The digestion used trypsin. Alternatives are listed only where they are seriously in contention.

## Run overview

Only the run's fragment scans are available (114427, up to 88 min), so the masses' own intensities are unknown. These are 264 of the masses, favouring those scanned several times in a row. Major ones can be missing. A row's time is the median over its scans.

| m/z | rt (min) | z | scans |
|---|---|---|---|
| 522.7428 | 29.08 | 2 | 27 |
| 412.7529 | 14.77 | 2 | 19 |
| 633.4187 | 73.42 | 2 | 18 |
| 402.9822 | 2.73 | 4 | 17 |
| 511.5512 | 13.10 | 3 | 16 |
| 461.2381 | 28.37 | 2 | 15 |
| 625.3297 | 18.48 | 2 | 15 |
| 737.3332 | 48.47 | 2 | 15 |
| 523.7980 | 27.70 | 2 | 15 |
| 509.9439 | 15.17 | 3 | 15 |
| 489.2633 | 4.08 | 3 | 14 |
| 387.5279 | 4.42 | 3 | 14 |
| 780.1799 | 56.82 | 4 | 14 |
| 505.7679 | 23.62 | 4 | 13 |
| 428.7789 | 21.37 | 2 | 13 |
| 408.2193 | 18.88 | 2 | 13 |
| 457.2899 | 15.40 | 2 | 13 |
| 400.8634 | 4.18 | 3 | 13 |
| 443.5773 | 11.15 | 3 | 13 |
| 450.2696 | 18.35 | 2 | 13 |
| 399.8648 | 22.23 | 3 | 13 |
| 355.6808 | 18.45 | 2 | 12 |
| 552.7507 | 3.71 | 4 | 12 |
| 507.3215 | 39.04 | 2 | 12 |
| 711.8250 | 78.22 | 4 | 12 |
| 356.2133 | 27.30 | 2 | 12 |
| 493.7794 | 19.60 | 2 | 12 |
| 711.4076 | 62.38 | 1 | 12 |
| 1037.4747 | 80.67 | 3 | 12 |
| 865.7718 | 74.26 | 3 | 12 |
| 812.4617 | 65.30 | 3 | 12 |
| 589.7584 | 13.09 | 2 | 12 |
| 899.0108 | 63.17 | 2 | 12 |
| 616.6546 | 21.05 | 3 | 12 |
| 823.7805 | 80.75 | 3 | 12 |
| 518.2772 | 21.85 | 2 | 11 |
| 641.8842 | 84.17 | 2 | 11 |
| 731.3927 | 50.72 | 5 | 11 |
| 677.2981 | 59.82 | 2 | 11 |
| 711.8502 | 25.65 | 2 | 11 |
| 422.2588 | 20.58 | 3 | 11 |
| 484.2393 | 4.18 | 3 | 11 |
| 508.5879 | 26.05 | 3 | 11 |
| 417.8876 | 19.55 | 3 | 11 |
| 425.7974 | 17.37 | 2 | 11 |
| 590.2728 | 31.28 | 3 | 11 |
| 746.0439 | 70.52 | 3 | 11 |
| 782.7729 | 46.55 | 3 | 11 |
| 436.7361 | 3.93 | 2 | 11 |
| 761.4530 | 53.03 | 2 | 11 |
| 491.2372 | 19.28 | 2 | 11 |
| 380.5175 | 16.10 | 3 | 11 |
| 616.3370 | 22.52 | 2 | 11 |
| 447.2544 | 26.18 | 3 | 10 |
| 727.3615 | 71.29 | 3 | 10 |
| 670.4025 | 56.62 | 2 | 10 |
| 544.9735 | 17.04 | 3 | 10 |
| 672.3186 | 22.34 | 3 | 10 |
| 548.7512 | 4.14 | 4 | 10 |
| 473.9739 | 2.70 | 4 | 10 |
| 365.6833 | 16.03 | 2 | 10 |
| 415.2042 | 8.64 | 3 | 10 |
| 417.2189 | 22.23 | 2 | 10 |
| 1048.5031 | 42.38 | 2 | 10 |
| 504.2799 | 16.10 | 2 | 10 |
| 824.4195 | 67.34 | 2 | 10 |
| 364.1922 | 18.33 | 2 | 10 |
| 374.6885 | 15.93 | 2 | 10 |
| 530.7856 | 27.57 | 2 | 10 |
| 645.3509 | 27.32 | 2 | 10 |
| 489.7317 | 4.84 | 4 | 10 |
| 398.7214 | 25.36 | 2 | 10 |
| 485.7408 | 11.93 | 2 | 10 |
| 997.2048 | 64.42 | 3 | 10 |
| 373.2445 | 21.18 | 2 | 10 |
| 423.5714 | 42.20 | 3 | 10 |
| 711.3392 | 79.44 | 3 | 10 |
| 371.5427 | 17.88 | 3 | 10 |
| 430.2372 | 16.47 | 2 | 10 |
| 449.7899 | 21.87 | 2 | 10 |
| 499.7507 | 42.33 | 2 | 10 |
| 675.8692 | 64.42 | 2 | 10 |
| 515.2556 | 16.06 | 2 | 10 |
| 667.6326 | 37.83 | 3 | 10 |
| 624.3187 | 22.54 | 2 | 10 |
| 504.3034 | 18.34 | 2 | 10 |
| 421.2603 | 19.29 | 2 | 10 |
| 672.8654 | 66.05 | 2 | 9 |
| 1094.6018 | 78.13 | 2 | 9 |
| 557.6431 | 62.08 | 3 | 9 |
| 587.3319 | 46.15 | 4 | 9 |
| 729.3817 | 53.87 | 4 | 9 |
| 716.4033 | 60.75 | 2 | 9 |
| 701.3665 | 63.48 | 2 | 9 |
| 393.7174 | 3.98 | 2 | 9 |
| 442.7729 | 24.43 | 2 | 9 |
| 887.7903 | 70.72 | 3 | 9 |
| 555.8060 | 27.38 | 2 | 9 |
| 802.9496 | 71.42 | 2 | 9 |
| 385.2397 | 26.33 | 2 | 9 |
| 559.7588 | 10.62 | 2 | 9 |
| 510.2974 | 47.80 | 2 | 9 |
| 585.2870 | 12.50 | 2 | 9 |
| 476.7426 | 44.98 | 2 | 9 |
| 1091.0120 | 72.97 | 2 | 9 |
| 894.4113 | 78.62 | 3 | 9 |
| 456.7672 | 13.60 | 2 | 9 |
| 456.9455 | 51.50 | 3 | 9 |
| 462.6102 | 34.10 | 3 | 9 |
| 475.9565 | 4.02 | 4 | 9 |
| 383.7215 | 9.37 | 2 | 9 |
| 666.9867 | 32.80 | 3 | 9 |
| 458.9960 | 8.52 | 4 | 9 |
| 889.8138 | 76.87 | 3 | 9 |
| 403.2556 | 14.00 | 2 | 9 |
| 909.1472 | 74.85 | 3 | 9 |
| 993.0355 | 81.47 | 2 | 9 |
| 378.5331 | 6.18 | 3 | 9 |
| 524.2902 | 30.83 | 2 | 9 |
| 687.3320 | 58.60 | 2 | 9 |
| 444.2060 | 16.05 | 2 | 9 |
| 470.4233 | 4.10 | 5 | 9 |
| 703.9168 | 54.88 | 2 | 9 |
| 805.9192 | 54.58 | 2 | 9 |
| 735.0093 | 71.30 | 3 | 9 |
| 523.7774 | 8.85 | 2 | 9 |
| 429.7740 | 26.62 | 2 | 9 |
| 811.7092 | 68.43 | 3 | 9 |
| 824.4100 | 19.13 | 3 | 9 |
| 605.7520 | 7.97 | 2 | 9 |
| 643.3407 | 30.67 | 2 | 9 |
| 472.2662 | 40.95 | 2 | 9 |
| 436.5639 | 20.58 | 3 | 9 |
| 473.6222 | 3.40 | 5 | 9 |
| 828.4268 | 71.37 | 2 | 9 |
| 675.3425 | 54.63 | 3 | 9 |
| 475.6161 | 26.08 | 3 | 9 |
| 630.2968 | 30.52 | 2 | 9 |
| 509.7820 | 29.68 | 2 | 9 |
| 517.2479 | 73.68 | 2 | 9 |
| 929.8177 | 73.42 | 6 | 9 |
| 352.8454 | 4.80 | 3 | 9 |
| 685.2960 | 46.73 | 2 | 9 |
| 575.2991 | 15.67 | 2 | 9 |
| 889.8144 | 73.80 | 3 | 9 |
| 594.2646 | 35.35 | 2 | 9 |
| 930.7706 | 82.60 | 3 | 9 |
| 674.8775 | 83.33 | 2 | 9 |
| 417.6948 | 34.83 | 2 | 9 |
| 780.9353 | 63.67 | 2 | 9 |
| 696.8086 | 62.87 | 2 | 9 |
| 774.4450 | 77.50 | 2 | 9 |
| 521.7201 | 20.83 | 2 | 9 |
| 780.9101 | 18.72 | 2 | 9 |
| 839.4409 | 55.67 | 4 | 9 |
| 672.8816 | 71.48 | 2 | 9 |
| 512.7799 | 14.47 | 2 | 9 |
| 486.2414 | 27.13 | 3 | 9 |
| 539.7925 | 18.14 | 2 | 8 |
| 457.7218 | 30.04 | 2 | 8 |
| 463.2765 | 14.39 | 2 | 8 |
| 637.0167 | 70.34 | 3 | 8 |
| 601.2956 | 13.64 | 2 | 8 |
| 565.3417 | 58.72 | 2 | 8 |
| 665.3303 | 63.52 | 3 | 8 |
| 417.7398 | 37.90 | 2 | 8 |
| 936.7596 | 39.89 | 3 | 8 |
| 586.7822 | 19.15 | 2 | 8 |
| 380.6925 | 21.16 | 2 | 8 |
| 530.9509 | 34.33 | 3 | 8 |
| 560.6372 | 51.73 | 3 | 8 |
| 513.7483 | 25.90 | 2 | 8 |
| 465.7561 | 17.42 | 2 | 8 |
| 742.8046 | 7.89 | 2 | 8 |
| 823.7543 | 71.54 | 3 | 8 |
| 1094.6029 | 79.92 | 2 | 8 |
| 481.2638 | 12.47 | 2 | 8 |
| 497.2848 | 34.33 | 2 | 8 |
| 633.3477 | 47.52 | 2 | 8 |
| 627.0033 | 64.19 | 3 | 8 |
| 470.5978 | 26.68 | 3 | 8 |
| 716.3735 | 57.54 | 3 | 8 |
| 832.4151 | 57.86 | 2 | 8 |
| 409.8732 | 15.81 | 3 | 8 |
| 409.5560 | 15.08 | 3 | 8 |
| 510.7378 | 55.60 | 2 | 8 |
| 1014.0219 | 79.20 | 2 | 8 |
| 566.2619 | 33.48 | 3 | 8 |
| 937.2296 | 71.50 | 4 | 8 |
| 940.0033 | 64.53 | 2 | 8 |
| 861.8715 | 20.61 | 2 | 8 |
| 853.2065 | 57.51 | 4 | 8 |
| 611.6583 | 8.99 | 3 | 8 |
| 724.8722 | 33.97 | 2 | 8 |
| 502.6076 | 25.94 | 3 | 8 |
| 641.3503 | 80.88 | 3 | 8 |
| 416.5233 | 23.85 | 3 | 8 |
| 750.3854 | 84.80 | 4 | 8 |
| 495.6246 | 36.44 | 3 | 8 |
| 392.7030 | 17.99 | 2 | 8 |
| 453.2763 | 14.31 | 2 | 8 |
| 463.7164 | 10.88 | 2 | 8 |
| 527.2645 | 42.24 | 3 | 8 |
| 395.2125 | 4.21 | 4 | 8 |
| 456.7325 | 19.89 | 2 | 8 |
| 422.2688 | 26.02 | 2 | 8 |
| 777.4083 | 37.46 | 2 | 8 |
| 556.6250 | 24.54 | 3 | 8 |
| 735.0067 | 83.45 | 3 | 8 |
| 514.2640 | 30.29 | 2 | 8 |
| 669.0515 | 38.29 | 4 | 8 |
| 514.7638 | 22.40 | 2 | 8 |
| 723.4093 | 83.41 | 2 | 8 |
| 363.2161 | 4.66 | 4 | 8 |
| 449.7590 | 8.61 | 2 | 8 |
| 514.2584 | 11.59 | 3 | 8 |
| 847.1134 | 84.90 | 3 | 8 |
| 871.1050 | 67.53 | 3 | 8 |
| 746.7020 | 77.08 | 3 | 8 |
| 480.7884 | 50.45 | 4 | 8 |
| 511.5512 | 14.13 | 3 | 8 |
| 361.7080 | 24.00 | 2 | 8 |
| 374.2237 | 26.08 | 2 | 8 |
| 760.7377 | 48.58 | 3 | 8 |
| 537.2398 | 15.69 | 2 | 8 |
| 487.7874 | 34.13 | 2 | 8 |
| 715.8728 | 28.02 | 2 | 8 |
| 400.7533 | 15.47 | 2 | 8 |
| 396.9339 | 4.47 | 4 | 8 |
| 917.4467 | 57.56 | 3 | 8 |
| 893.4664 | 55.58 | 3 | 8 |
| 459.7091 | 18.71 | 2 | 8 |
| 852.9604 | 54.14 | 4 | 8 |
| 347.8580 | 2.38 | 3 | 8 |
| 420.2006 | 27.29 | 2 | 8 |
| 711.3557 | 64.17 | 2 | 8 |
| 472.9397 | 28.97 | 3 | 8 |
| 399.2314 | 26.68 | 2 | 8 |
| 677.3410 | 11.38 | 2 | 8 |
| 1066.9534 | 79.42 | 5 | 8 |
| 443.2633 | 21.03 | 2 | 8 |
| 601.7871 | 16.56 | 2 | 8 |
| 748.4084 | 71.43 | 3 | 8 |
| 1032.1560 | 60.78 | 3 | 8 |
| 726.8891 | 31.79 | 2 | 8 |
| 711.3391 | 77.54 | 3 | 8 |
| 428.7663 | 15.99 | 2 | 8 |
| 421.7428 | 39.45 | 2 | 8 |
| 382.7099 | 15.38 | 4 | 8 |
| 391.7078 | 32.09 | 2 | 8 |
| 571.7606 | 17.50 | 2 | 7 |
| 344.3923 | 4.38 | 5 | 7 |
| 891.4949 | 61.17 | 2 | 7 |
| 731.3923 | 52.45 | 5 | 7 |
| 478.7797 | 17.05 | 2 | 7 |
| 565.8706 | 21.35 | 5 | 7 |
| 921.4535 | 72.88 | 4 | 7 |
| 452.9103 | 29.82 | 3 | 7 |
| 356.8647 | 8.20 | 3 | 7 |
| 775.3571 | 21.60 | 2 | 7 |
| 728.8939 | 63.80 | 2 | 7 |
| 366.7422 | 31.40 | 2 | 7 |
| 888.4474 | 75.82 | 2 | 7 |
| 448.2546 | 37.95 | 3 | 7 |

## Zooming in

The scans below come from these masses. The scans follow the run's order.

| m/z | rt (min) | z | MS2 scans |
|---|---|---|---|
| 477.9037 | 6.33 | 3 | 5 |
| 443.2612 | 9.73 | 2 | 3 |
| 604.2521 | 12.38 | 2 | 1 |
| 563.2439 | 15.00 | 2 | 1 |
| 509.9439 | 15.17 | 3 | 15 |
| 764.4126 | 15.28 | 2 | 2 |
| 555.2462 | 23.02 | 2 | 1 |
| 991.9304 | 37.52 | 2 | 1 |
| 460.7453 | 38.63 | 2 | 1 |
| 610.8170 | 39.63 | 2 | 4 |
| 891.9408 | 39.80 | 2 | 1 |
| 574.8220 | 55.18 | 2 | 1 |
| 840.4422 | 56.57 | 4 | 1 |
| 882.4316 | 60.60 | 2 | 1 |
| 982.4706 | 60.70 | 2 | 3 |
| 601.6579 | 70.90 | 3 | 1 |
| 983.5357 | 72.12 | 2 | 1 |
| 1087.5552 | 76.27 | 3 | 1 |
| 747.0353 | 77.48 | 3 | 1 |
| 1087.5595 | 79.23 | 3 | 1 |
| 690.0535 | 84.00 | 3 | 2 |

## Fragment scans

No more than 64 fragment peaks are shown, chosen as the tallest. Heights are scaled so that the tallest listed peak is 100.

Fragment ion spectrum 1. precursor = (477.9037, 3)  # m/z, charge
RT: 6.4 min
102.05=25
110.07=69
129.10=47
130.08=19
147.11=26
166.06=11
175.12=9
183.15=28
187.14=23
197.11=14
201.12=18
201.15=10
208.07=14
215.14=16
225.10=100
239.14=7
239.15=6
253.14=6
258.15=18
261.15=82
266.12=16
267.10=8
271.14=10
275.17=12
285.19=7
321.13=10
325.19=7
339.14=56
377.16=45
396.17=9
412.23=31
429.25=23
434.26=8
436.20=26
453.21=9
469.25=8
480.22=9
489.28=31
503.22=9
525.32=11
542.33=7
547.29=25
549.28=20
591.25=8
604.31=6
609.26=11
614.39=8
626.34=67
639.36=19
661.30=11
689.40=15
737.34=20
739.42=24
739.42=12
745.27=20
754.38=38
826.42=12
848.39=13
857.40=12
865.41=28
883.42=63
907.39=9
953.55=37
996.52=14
Assigned peaks: 102.05 -> imm. E, 110.07 -> imm. H, 225.10 -> b2, 258.15 -> y2-NH3, 275.17 -> y2, 321.13 -> b3-H2O, 325.19 -> NPI internal, 339.14 -> b3, 412.23 -> y3, 436.20 -> b4, 480.22 -> DNLH internal, 525.32 -> y4, 547.29 -> y9²⁺, 549.28 -> b5, 604.31 -> y10²⁺, 639.36 -> y5, 661.30 -> b6-NH3, 754.38 -> y6, 865.41 -> y7-H2O, 883.42 -> y7, 907.39 -> b8, 996.52 -> y8
Suggested sequence: SHNPIEDNLHQK (confidence 99%)

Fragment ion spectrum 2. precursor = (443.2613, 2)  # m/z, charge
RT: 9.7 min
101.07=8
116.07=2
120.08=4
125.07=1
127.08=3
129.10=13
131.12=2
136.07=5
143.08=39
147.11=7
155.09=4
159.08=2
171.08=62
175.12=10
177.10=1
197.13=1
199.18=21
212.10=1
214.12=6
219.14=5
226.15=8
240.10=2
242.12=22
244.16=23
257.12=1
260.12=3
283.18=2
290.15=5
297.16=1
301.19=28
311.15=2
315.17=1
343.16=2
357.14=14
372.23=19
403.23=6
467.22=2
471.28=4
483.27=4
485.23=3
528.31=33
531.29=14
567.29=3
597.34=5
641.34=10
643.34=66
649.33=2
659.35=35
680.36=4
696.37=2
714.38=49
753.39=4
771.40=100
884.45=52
Assigned peaks: 175.12 -> y1, 199.18 -> a2, 290.15 -> y2, 403.23 -> y3, 531.29 -> y4, 641.34 -> y5-H2O, 659.35 -> y5
Suggested sequence: LLQQIDR (confidence 80%)

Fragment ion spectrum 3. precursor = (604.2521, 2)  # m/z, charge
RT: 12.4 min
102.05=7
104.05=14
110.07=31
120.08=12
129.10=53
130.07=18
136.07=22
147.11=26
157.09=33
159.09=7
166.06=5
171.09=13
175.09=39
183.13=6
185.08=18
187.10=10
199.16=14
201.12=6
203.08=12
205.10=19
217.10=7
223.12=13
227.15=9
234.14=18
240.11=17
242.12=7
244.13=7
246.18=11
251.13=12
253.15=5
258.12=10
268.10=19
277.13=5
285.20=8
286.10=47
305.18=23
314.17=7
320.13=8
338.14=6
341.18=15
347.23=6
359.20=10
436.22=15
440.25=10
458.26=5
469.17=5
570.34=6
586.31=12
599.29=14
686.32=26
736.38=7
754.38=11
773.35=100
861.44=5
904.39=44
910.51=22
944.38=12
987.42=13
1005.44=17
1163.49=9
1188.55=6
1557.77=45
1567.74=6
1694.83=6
Assigned peaks: 104.05 -> imm. M, 136.07 -> imm. Y, 147.11 -> y1, 234.14 -> y2, 286.10 -> b3-H2O, 305.18 -> y3, 338.14 -> SSY internal, 436.22 -> y4, 469.17 -> MSSY internal, 599.29 -> y5, 686.32 -> y6, 773.35 -> y7, 904.39 -> y8, 987.42 -> y9-H2O, 1005.44 -> y9
Suggested sequence: DSTMSSYMASK (confidence 99%)

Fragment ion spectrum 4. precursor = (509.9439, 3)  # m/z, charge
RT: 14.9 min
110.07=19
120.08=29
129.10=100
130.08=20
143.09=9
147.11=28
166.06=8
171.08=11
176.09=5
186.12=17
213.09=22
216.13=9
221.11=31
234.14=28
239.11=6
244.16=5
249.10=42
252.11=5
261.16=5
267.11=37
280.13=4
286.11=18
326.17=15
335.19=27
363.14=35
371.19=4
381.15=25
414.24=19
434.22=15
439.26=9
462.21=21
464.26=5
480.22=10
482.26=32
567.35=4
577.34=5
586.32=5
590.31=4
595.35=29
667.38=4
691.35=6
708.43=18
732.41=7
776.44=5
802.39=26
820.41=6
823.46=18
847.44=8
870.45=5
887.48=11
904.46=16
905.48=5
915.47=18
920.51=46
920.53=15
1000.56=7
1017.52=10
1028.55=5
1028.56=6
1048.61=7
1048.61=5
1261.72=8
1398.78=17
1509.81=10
Assigned peaks: 110.07 -> imm. H, 120.08 -> imm. F, 129.10 -> y1-H2O, 147.11 -> y1, 213.09 -> PD internal, 216.13 -> y2-H2O, 234.14 -> y2, 239.11 -> a2, 249.10 -> b2-H2O, 252.11 -> HN internal, 261.16 -> LF internal, 267.11 -> b2, 326.17 -> PDI internal, 363.14 -> b3-H2O, 381.15 -> b3, 439.26 -> PDIL internal, 462.21 -> b4-H2O, 480.22 -> b4, 482.26 -> y4, 577.34 -> y5-H2O, 586.32 -> PDILF internal, 590.31 -> b5-H2O, 595.35 -> y5, 691.35 -> b12²⁺, 708.43 -> y6, 802.39 -> b7-H2O, 823.46 -> y7, 915.47 -> b8-H2O, 920.51 -> y8, 1028.55 -> b9-H2O, 1048.61 -> y9, 1261.72 -> y11, 1398.78 -> y12
Suggested sequence: EHNVKPDILFTSK (confidence 99%)

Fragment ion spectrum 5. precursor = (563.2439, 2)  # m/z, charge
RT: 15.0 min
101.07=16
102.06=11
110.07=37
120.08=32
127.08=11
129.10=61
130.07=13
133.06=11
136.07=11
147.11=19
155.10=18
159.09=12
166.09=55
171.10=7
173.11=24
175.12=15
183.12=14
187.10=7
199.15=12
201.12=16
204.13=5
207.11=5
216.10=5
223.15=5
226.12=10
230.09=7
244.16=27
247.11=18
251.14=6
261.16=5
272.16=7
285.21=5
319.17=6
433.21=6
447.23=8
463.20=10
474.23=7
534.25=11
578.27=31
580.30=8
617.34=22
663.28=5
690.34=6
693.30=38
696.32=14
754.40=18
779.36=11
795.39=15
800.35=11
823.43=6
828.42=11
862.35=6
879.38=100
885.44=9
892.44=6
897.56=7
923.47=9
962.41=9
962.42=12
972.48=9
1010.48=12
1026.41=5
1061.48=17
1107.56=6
Assigned peaks: 101.07 -> imm. Q, 159.09 -> imm. W, 175.12 -> y1, 247.11 -> b2, 319.17 -> y3, 447.23 -> y4, 578.27 -> y5, 693.30 -> y6, 862.35 -> y7-NH3, 879.38 -> y7, 962.42 -> y8-CH4SO, 1026.41 -> y8
Suggested sequence: VM[Oxidation]WDMQSGR (confidence 99%)

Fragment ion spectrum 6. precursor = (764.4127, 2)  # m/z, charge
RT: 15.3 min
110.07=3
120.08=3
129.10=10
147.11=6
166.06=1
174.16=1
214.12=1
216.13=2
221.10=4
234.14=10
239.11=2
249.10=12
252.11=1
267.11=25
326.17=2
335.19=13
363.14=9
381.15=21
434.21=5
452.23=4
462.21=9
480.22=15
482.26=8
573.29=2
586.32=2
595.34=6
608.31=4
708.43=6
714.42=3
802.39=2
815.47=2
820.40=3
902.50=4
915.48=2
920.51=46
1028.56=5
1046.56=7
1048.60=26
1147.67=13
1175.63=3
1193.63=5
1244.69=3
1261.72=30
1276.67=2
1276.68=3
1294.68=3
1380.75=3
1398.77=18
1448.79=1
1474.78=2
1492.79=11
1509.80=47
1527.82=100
The same neutral mass as scan 4, at another charge and at about the same time. The peaks in common include scan 4's y2, y4, y5, y6, y8, y9, y11 and y12.
Assigned peaks: 110.07 -> imm. H, 120.08 -> imm. F, 129.10 -> y1-H2O, 147.11 -> y1, 214.12 -> NV internal, 216.13 -> y2-H2O, 234.14 -> y2, 239.11 -> a2, 249.10 -> b2-H2O, 252.11 -> HN internal, 267.11 -> b2, 326.17 -> PDI internal, 335.19 -> y3, 363.14 -> b3-H2O, 381.15 -> b3, 452.23 -> a4, 462.21 -> b4-H2O, 480.22 -> b4, 482.26 -> y4, 586.32 -> PDILF internal, 595.34 -> y5, 608.31 -> b5, 708.43 -> y6, 820.40 -> b7, 902.50 -> y8-H2O, 915.48 -> b8-H2O, 920.51 -> y8, 1028.56 -> b9-H2O, 1046.56 -> b9, 1048.60 -> y9, 1147.67 -> y10, 1175.63 -> b10-H2O, 1193.63 -> b10, 1244.69 -> y11-NH3, 1261.72 -> y11, 1276.67 -> b11-H2O, 1294.68 -> b11, 1398.77 -> y12, 1527.82 -> precursor
Suggested sequence: EHNVKPDILFTSK (confidence 99%)

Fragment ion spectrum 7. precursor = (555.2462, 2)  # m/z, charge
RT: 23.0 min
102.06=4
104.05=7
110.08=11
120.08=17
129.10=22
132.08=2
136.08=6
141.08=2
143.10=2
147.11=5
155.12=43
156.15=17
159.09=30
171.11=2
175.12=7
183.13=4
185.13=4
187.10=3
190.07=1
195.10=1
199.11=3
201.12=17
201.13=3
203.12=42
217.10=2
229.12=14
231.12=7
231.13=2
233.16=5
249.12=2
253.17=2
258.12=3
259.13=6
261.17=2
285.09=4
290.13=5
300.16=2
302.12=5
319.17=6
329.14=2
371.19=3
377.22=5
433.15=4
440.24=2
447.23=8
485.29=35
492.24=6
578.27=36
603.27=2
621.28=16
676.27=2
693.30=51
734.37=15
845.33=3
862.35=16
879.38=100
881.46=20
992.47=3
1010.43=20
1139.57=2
Compared with scan 5, the neutral mass is about 16.00 Da lighter. Recurring here: scan 5's y1, y3, y4, y5, y6 and y7. Shifted by that mass: that scan's b2 to 231.12.
Assigned peaks: 104.05 -> imm. M, 159.09 -> imm. W, 175.12 -> y1, 203.12 -> a2, 231.12 -> b2, 319.17 -> y3, 433.15 -> MWD internal, 447.23 -> y4, 578.27 -> y5, 676.27 -> y6-NH3, 693.30 -> y6, 862.35 -> y7-NH3, 879.38 -> y7
Suggested sequence: VMWDMQSGR (confidence 99%)

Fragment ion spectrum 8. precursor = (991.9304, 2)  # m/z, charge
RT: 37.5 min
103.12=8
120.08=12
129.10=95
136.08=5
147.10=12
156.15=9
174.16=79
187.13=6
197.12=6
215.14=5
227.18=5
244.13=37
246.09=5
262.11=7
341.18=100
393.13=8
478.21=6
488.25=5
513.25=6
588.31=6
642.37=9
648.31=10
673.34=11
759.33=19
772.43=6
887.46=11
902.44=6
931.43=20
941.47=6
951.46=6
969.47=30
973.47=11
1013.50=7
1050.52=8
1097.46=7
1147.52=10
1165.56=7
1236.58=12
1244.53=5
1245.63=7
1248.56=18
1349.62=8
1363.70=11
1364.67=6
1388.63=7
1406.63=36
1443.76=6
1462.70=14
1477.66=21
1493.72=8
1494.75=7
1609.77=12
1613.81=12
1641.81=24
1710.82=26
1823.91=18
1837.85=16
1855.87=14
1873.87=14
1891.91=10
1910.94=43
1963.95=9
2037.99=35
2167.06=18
Assigned peaks: 120.08 -> imm. F, 136.08 -> imm. Y, 246.09 -> b3, 393.13 -> b4, 513.25 -> b6-CH4SO, 648.31 -> y4, 931.43 -> y7, 1147.52 -> y9, 1248.56 -> y10, 1349.62 -> y11, 1388.63 -> y12-H2O, 1406.63 -> y12, 1477.66 -> y13
Suggested sequence: MGGM[Oxidation]LAGTTESPGEYFYR (confidence 90%) / M[Oxidation]GGMLAGTTESPGEYFYR (confidence 5%)

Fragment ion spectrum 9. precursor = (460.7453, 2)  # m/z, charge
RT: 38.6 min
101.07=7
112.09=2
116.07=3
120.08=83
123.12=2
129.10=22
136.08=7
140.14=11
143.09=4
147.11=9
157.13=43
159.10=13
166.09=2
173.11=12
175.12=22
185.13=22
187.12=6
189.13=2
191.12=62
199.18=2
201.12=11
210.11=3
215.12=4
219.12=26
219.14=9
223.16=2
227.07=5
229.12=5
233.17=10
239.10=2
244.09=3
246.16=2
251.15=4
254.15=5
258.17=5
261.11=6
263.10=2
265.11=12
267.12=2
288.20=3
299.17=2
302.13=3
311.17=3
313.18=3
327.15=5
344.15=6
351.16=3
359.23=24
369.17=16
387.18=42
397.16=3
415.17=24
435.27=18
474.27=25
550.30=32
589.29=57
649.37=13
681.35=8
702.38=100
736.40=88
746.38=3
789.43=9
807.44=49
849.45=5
Assigned peaks: 112.09 -> imm. R-NH3, 120.08 -> imm. F, 175.12 -> y1, 191.12 -> a2, 229.12 -> y4-NH3²⁺, 246.16 -> y2, 344.15 -> LDD internal, 474.27 -> y4, 589.29 -> y5, 702.38 -> y6, 849.45 -> y7
Suggested sequence: AFLDDLAR (confidence 99%)

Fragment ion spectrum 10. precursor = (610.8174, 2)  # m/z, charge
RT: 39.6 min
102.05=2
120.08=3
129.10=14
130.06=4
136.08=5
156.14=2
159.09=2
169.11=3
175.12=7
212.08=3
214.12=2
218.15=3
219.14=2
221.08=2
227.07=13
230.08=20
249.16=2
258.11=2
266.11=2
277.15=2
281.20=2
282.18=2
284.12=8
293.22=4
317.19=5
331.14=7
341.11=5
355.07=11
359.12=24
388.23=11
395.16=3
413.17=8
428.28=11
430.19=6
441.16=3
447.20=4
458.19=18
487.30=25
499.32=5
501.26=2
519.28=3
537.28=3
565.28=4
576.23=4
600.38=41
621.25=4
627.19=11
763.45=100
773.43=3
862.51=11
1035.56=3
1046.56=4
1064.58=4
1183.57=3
Assigned peaks: 102.05 -> a1, 136.08 -> imm. Y, 175.12 -> y1, 214.12 -> NV internal, 227.07 -> b2-H2O, 230.08 -> DN internal, 249.16 -> YI-CO internal, 277.15 -> YI internal, 341.11 -> b3-H2O, 359.12 -> b3, 388.23 -> y4, 441.16 -> b4-NH3, 458.19 -> b4, 487.30 -> y5, 600.38 -> y6, 621.25 -> b5, 763.45 -> y7, 862.51 -> y8
Suggested sequence: [Acetyl]-SDNVYIVAAAR (confidence 99%)

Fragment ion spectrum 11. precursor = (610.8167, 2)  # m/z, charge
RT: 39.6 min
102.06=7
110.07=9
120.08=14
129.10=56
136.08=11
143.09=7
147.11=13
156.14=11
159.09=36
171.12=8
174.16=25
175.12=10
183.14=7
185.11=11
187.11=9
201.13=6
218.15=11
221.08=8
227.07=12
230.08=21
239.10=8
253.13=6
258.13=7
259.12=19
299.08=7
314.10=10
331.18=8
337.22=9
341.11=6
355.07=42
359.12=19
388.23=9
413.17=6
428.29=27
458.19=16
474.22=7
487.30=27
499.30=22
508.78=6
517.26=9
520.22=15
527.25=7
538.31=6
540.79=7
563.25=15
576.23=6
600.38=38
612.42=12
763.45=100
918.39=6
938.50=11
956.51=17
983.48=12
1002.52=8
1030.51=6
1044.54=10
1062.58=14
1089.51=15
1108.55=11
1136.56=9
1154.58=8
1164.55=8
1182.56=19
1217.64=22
Same precursor as scan 10 and at about the same time. The peaks in common include scan 10's b3, b4, y1, y4, y5, y6 and y7.
Assigned peaks: 102.06 -> a1, 136.08 -> imm. Y, 175.12 -> y1, 227.07 -> b2-H2O, 341.11 -> b3-H2O, 359.12 -> b3, 388.23 -> y4, 458.19 -> b4, 487.30 -> y5, 600.38 -> y6, 763.45 -> y7
Suggested sequence: [Acetyl]-SDNVYIVAAAR (confidence 99%)

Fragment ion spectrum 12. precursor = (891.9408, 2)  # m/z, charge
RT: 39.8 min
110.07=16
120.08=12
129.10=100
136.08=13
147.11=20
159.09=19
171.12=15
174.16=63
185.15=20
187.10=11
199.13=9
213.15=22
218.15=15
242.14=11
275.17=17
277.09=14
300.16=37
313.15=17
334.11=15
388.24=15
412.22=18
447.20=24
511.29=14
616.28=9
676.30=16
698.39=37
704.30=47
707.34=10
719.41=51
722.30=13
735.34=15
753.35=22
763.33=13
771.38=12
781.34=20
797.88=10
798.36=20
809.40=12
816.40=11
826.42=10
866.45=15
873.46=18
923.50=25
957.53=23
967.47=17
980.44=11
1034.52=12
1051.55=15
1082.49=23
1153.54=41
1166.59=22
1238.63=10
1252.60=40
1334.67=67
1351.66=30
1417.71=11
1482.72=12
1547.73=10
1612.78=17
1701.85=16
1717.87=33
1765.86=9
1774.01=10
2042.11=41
Assigned peaks: 120.08 -> imm. F, 129.10 -> y1-H2O, 218.15 -> y2, 313.15 -> b4-H2O, 809.40 -> y7, 816.40 -> b9, 967.47 -> y9, 1082.49 -> y10, 1153.54 -> y11, 1252.60 -> y12, 1351.66 -> y13, 1547.73 -> b16-H2O
Suggested sequence: ATGTTVVADTGDFESIAK (confidence 90%)

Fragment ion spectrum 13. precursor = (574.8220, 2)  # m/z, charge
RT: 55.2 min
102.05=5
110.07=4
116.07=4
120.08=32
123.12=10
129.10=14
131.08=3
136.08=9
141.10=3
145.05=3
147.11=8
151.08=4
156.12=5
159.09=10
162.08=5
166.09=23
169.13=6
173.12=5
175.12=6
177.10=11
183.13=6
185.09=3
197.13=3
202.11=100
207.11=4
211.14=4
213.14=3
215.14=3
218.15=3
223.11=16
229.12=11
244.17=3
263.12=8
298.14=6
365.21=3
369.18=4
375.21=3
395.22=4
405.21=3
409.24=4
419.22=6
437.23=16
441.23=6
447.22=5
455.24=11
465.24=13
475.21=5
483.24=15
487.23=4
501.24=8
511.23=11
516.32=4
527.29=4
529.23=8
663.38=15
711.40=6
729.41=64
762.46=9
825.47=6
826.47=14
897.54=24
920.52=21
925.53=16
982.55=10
Assigned peaks: 120.08 -> imm. F, 147.11 -> y1, 218.15 -> y2, 229.12 -> b2, 298.14 -> b3-H2O, 369.18 -> b4-H2O, 516.32 -> y5, 663.38 -> y6, 762.46 -> y7, 920.52 -> y9
Suggested sequence: DISAVFNLAAK (confidence 99%)

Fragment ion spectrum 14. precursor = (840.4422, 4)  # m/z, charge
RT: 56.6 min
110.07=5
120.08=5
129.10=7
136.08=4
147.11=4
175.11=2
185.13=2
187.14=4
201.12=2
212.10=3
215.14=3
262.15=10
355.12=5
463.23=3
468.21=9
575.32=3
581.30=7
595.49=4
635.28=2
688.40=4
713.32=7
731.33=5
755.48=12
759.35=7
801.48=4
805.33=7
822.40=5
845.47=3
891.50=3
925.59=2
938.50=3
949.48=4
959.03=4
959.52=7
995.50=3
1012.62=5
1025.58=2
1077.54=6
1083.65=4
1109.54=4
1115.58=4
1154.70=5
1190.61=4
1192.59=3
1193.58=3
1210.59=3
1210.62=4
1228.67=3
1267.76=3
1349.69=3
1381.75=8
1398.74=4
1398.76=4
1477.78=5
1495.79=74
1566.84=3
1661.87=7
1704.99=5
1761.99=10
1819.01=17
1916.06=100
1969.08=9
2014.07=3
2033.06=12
Assigned peaks: 110.07 -> imm. H, 136.08 -> imm. Y, 212.10 -> PGG internal, 575.32 -> y5, 688.40 -> y6, 801.48 -> y7, 1025.58 -> y9, 1381.75 -> y12, 1704.99 -> y15, 1761.99 -> y16, 1819.01 -> y17, 1916.06 -> y18
Suggested sequence: YPHHPYGAQYARPGGPILLQDSHLIESLAR selected as M+2 (confidence 85%)

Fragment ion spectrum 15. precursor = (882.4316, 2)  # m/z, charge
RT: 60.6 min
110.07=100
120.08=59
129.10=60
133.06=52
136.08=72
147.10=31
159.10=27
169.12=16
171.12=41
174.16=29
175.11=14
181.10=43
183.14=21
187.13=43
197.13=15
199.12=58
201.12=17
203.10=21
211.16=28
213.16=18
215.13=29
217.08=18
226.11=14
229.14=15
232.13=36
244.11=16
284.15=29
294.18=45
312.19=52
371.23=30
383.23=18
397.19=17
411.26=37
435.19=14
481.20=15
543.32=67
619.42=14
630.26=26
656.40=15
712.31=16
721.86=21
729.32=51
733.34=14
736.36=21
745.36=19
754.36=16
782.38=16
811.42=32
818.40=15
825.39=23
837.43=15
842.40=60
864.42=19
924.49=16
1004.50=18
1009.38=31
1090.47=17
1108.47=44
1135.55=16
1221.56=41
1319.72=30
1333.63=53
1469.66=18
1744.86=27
Assigned peaks: 136.08 -> imm. Y, 217.08 -> b2, 232.13 -> y2, 543.32 -> y5, 656.40 -> y6, 1009.38 -> b9, 1090.47 -> b10-H2O, 1108.47 -> b10, 1221.56 -> b11
Suggested sequence: TDYPGTENMVIPTIVN (confidence 80%)

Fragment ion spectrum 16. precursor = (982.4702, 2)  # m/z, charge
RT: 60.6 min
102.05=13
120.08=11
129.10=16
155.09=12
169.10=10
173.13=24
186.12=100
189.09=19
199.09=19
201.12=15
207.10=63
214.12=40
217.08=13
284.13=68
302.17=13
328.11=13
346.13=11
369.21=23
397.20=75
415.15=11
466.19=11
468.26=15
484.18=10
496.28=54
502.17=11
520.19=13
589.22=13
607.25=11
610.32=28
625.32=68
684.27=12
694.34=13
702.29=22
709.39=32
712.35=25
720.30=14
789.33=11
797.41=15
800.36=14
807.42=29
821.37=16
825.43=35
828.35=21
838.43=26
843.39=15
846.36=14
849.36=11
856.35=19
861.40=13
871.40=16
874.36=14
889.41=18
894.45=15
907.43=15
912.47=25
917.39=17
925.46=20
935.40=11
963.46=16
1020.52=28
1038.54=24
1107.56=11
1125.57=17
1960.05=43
Assigned peaks: 173.13 -> a2, 201.12 -> b2, 625.32 -> y5, 694.34 -> y6-H2O, 712.35 -> y6, 843.39 -> y7, 861.40 -> b9
Suggested sequence: SLSSSSQSPGLSMSSSIYR selected as M+3 (confidence 55%)

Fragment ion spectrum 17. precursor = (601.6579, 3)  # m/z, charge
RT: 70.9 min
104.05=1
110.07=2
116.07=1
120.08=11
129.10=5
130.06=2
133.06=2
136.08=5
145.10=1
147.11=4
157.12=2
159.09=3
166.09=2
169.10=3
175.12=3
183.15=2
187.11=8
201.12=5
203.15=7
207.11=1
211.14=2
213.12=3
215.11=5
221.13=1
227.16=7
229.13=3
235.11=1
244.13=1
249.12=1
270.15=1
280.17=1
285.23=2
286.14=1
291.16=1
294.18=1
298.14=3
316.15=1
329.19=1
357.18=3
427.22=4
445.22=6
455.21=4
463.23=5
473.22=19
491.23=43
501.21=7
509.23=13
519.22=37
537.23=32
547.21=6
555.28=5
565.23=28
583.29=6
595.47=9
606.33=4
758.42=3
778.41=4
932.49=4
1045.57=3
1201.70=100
Assigned peaks: -
Suggested sequence: no confident match

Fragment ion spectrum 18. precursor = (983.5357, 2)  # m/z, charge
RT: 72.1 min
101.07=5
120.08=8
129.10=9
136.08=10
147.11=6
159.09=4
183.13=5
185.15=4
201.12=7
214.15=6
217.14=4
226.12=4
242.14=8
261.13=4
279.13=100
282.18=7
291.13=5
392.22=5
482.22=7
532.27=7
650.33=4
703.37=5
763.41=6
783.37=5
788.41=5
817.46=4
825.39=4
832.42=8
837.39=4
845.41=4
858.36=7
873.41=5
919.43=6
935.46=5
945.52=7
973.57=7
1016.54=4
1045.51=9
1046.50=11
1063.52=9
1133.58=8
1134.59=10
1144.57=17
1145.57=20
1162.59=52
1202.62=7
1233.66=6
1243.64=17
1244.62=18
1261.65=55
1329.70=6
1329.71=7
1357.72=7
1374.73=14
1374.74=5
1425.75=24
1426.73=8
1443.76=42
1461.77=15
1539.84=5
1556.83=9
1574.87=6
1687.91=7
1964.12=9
Assigned peaks: 101.07 -> a1, 136.08 -> imm. Y, 201.12 -> IS internal, 279.13 -> y2, 392.22 -> y3, 482.22 -> b5-NH3, 532.27 -> b10²⁺, 1045.51 -> b10-H2O, 1046.50 -> b10-NH3, 1063.52 -> b10, 1134.59 -> a11, 1144.57 -> b11-H2O, 1145.57 -> b11-NH3, 1162.59 -> b11, 1233.66 -> a12, 1243.64 -> b12-H2O, 1244.62 -> b12-NH3, 1261.65 -> b12, 1357.72 -> b13-NH3, 1374.74 -> b13, 1443.76 -> b14-H2O, 1461.77 -> b14, 1556.83 -> b15-H2O, 1574.87 -> b15, 1687.91 -> b16
Suggested sequence: QLDAALAQHDVVISLIPY (confidence 90%)

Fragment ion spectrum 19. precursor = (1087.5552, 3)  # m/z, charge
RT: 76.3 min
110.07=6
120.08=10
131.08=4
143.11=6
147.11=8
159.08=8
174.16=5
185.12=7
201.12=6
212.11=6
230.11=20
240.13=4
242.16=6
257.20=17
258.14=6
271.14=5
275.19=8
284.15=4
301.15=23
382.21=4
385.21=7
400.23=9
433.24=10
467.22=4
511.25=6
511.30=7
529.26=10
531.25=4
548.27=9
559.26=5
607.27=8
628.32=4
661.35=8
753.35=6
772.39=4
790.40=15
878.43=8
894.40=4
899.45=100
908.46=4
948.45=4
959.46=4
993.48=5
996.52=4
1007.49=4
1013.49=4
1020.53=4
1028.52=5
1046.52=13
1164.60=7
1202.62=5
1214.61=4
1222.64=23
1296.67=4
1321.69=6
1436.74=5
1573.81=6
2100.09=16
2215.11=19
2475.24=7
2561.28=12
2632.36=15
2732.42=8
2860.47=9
Assigned peaks: 110.07 -> imm. H, 120.08 -> imm. F, 131.08 -> a2, 147.11 -> y1, 212.11 -> b3-H2O, 230.11 -> b3, 257.20 -> y2-H2O, 301.15 -> b4, 382.21 -> b5-H2O, 400.23 -> b5, 511.25 -> b6-H2O, 529.26 -> b6, 628.32 -> b7, 661.35 -> y11²⁺, 899.45 -> y15-H2O²⁺, 908.46 -> y15²⁺, 1164.60 -> y20²⁺, 1222.64 -> y10, 1321.69 -> y11, 1436.74 -> y12, 1573.81 -> y13, 2100.09 -> y18, 2215.11 -> y19, 2475.24 -> y21, 2732.42 -> y24
Suggested sequence: SAAAVEVASFLN[Deamidated]GNIIEHDVPEEFFANLKK (confidence 90%) / SAAAVEVASFLNGN[Deamidated]IIEHDVPEEFFANLKK (confidence 5%)

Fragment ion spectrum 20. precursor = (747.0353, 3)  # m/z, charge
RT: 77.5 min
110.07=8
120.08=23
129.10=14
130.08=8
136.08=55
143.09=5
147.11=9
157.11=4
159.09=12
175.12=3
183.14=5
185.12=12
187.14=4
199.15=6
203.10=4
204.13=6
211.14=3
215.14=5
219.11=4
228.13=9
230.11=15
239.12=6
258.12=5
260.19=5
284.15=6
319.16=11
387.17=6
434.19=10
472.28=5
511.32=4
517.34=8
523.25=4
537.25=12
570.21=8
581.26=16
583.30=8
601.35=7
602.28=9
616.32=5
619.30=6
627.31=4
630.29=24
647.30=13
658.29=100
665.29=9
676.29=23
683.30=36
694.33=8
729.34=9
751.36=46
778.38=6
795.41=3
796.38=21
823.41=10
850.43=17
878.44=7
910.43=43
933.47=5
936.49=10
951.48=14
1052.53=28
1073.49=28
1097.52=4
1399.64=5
Assigned peaks: -
Suggested sequence: not identified

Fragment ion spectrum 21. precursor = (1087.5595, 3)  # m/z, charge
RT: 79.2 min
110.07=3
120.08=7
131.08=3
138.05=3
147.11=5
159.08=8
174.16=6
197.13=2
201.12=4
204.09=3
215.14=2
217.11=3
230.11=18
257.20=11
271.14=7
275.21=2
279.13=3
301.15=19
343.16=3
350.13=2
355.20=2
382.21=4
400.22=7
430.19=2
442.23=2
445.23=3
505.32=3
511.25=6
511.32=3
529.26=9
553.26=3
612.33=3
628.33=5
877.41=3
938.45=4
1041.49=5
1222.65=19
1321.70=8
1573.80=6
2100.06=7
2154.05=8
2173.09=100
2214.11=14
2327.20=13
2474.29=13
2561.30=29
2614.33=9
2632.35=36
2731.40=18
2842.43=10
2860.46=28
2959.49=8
Assigned peaks: 110.07 -> imm. H, 120.08 -> imm. F, 131.08 -> a2, 147.11 -> y1, 197.13 -> VP internal, 230.11 -> b3, 257.20 -> y2-H2O, 275.21 -> y2, 301.15 -> b4, 382.21 -> b5-H2O, 400.22 -> b5, 511.25 -> b6-H2O, 529.26 -> b6, 628.33 -> b7, 1222.65 -> y10, 1321.70 -> y11, 1573.80 -> y13, 2100.06 -> y18, 2214.11 -> y19, 2327.20 -> y20, 2474.29 -> y21, 2561.30 -> y22, 2614.33 -> y23-H2O, 2632.35 -> y23, 2731.40 -> y24, 2842.43 -> y25-H2O, 2860.46 -> y25, 2959.49 -> y26
Suggested sequence: SAAAVEVASFLNGNIIEHDVPEEFFANLKK selected as M+1 (confidence 99%)

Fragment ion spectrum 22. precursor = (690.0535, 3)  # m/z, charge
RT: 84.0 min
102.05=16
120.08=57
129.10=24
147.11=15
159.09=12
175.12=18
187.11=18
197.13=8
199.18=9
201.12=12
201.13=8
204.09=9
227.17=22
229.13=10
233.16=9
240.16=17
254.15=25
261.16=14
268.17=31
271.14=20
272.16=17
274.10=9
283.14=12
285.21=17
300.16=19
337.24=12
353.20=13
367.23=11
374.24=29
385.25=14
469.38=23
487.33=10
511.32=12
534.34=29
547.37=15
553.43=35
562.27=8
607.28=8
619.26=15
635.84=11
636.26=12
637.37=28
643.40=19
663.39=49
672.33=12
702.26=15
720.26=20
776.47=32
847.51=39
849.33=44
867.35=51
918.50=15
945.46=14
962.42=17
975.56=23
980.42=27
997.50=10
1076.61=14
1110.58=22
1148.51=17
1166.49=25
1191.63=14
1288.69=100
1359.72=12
Assigned peaks: 102.05 -> imm. E, 120.08 -> imm. F, 175.12 -> y1, 254.15 -> b3-H2O, 272.16 -> b3, 274.10 -> N[Deamidated]TG internal, 283.14 -> GGPA internal, 367.23 -> b4-H2O, 385.25 -> b4, 534.34 -> y4, 635.84 -> y12-H2O²⁺, 663.39 -> y5, 776.47 -> y6, 847.51 -> y7, 975.56 -> y9, 1076.61 -> y10, 1191.63 -> y11, 1288.69 -> y12, 1359.72 -> y13
Suggested sequence: GLTLLGGPAPN[Deamidated]TGAALEFVLR (confidence 99%)

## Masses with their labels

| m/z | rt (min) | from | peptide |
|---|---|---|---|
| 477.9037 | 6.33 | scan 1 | SHNPIEDNLHQK |
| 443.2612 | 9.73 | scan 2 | LLQQIDR (uncertain) |
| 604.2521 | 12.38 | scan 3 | DSTMSSYMASK |
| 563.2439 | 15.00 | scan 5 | VM[Oxidation]WDMQSGR |
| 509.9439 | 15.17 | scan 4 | EHNVKPDILFTSK |
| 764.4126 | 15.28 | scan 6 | EHNVKPDILFTSK |
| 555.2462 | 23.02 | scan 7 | VMWDMQSGR |
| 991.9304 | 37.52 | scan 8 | MGGM[Oxidation]LAGTTESPGEYFYR (site uncertain) |
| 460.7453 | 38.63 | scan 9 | AFLDDLAR |
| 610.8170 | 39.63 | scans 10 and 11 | [Acetyl]-SDNVYIVAAAR |
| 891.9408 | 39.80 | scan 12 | ATGTTVVADTGDFESIAK |
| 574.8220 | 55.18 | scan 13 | DISAVFNLAAK |
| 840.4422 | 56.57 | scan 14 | YPHHPYGAQYARPGGPILLQDSHLIESLAR selected as M+2 |
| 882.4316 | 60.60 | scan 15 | TDYPGTENMVIPTIVN (uncertain) |
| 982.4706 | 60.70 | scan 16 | SLSSSSQSPGLSMSSSIYR selected as M+3 (uncertain) |
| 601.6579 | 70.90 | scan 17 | unassigned |
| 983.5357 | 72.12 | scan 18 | QLDAALAQHDVVISLIPY |
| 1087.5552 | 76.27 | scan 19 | SAAAVEVASFLN[Deamidated]GNIIEHDVPEEFFANLKK (site uncertain) |
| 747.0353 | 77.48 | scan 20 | unassigned |
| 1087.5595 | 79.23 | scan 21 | SAAAVEVASFLNGNIIEHDVPEEFFANLKK selected as M+1 |
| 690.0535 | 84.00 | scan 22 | GLTLLGGPAPN[Deamidated]TGAALEFVLR |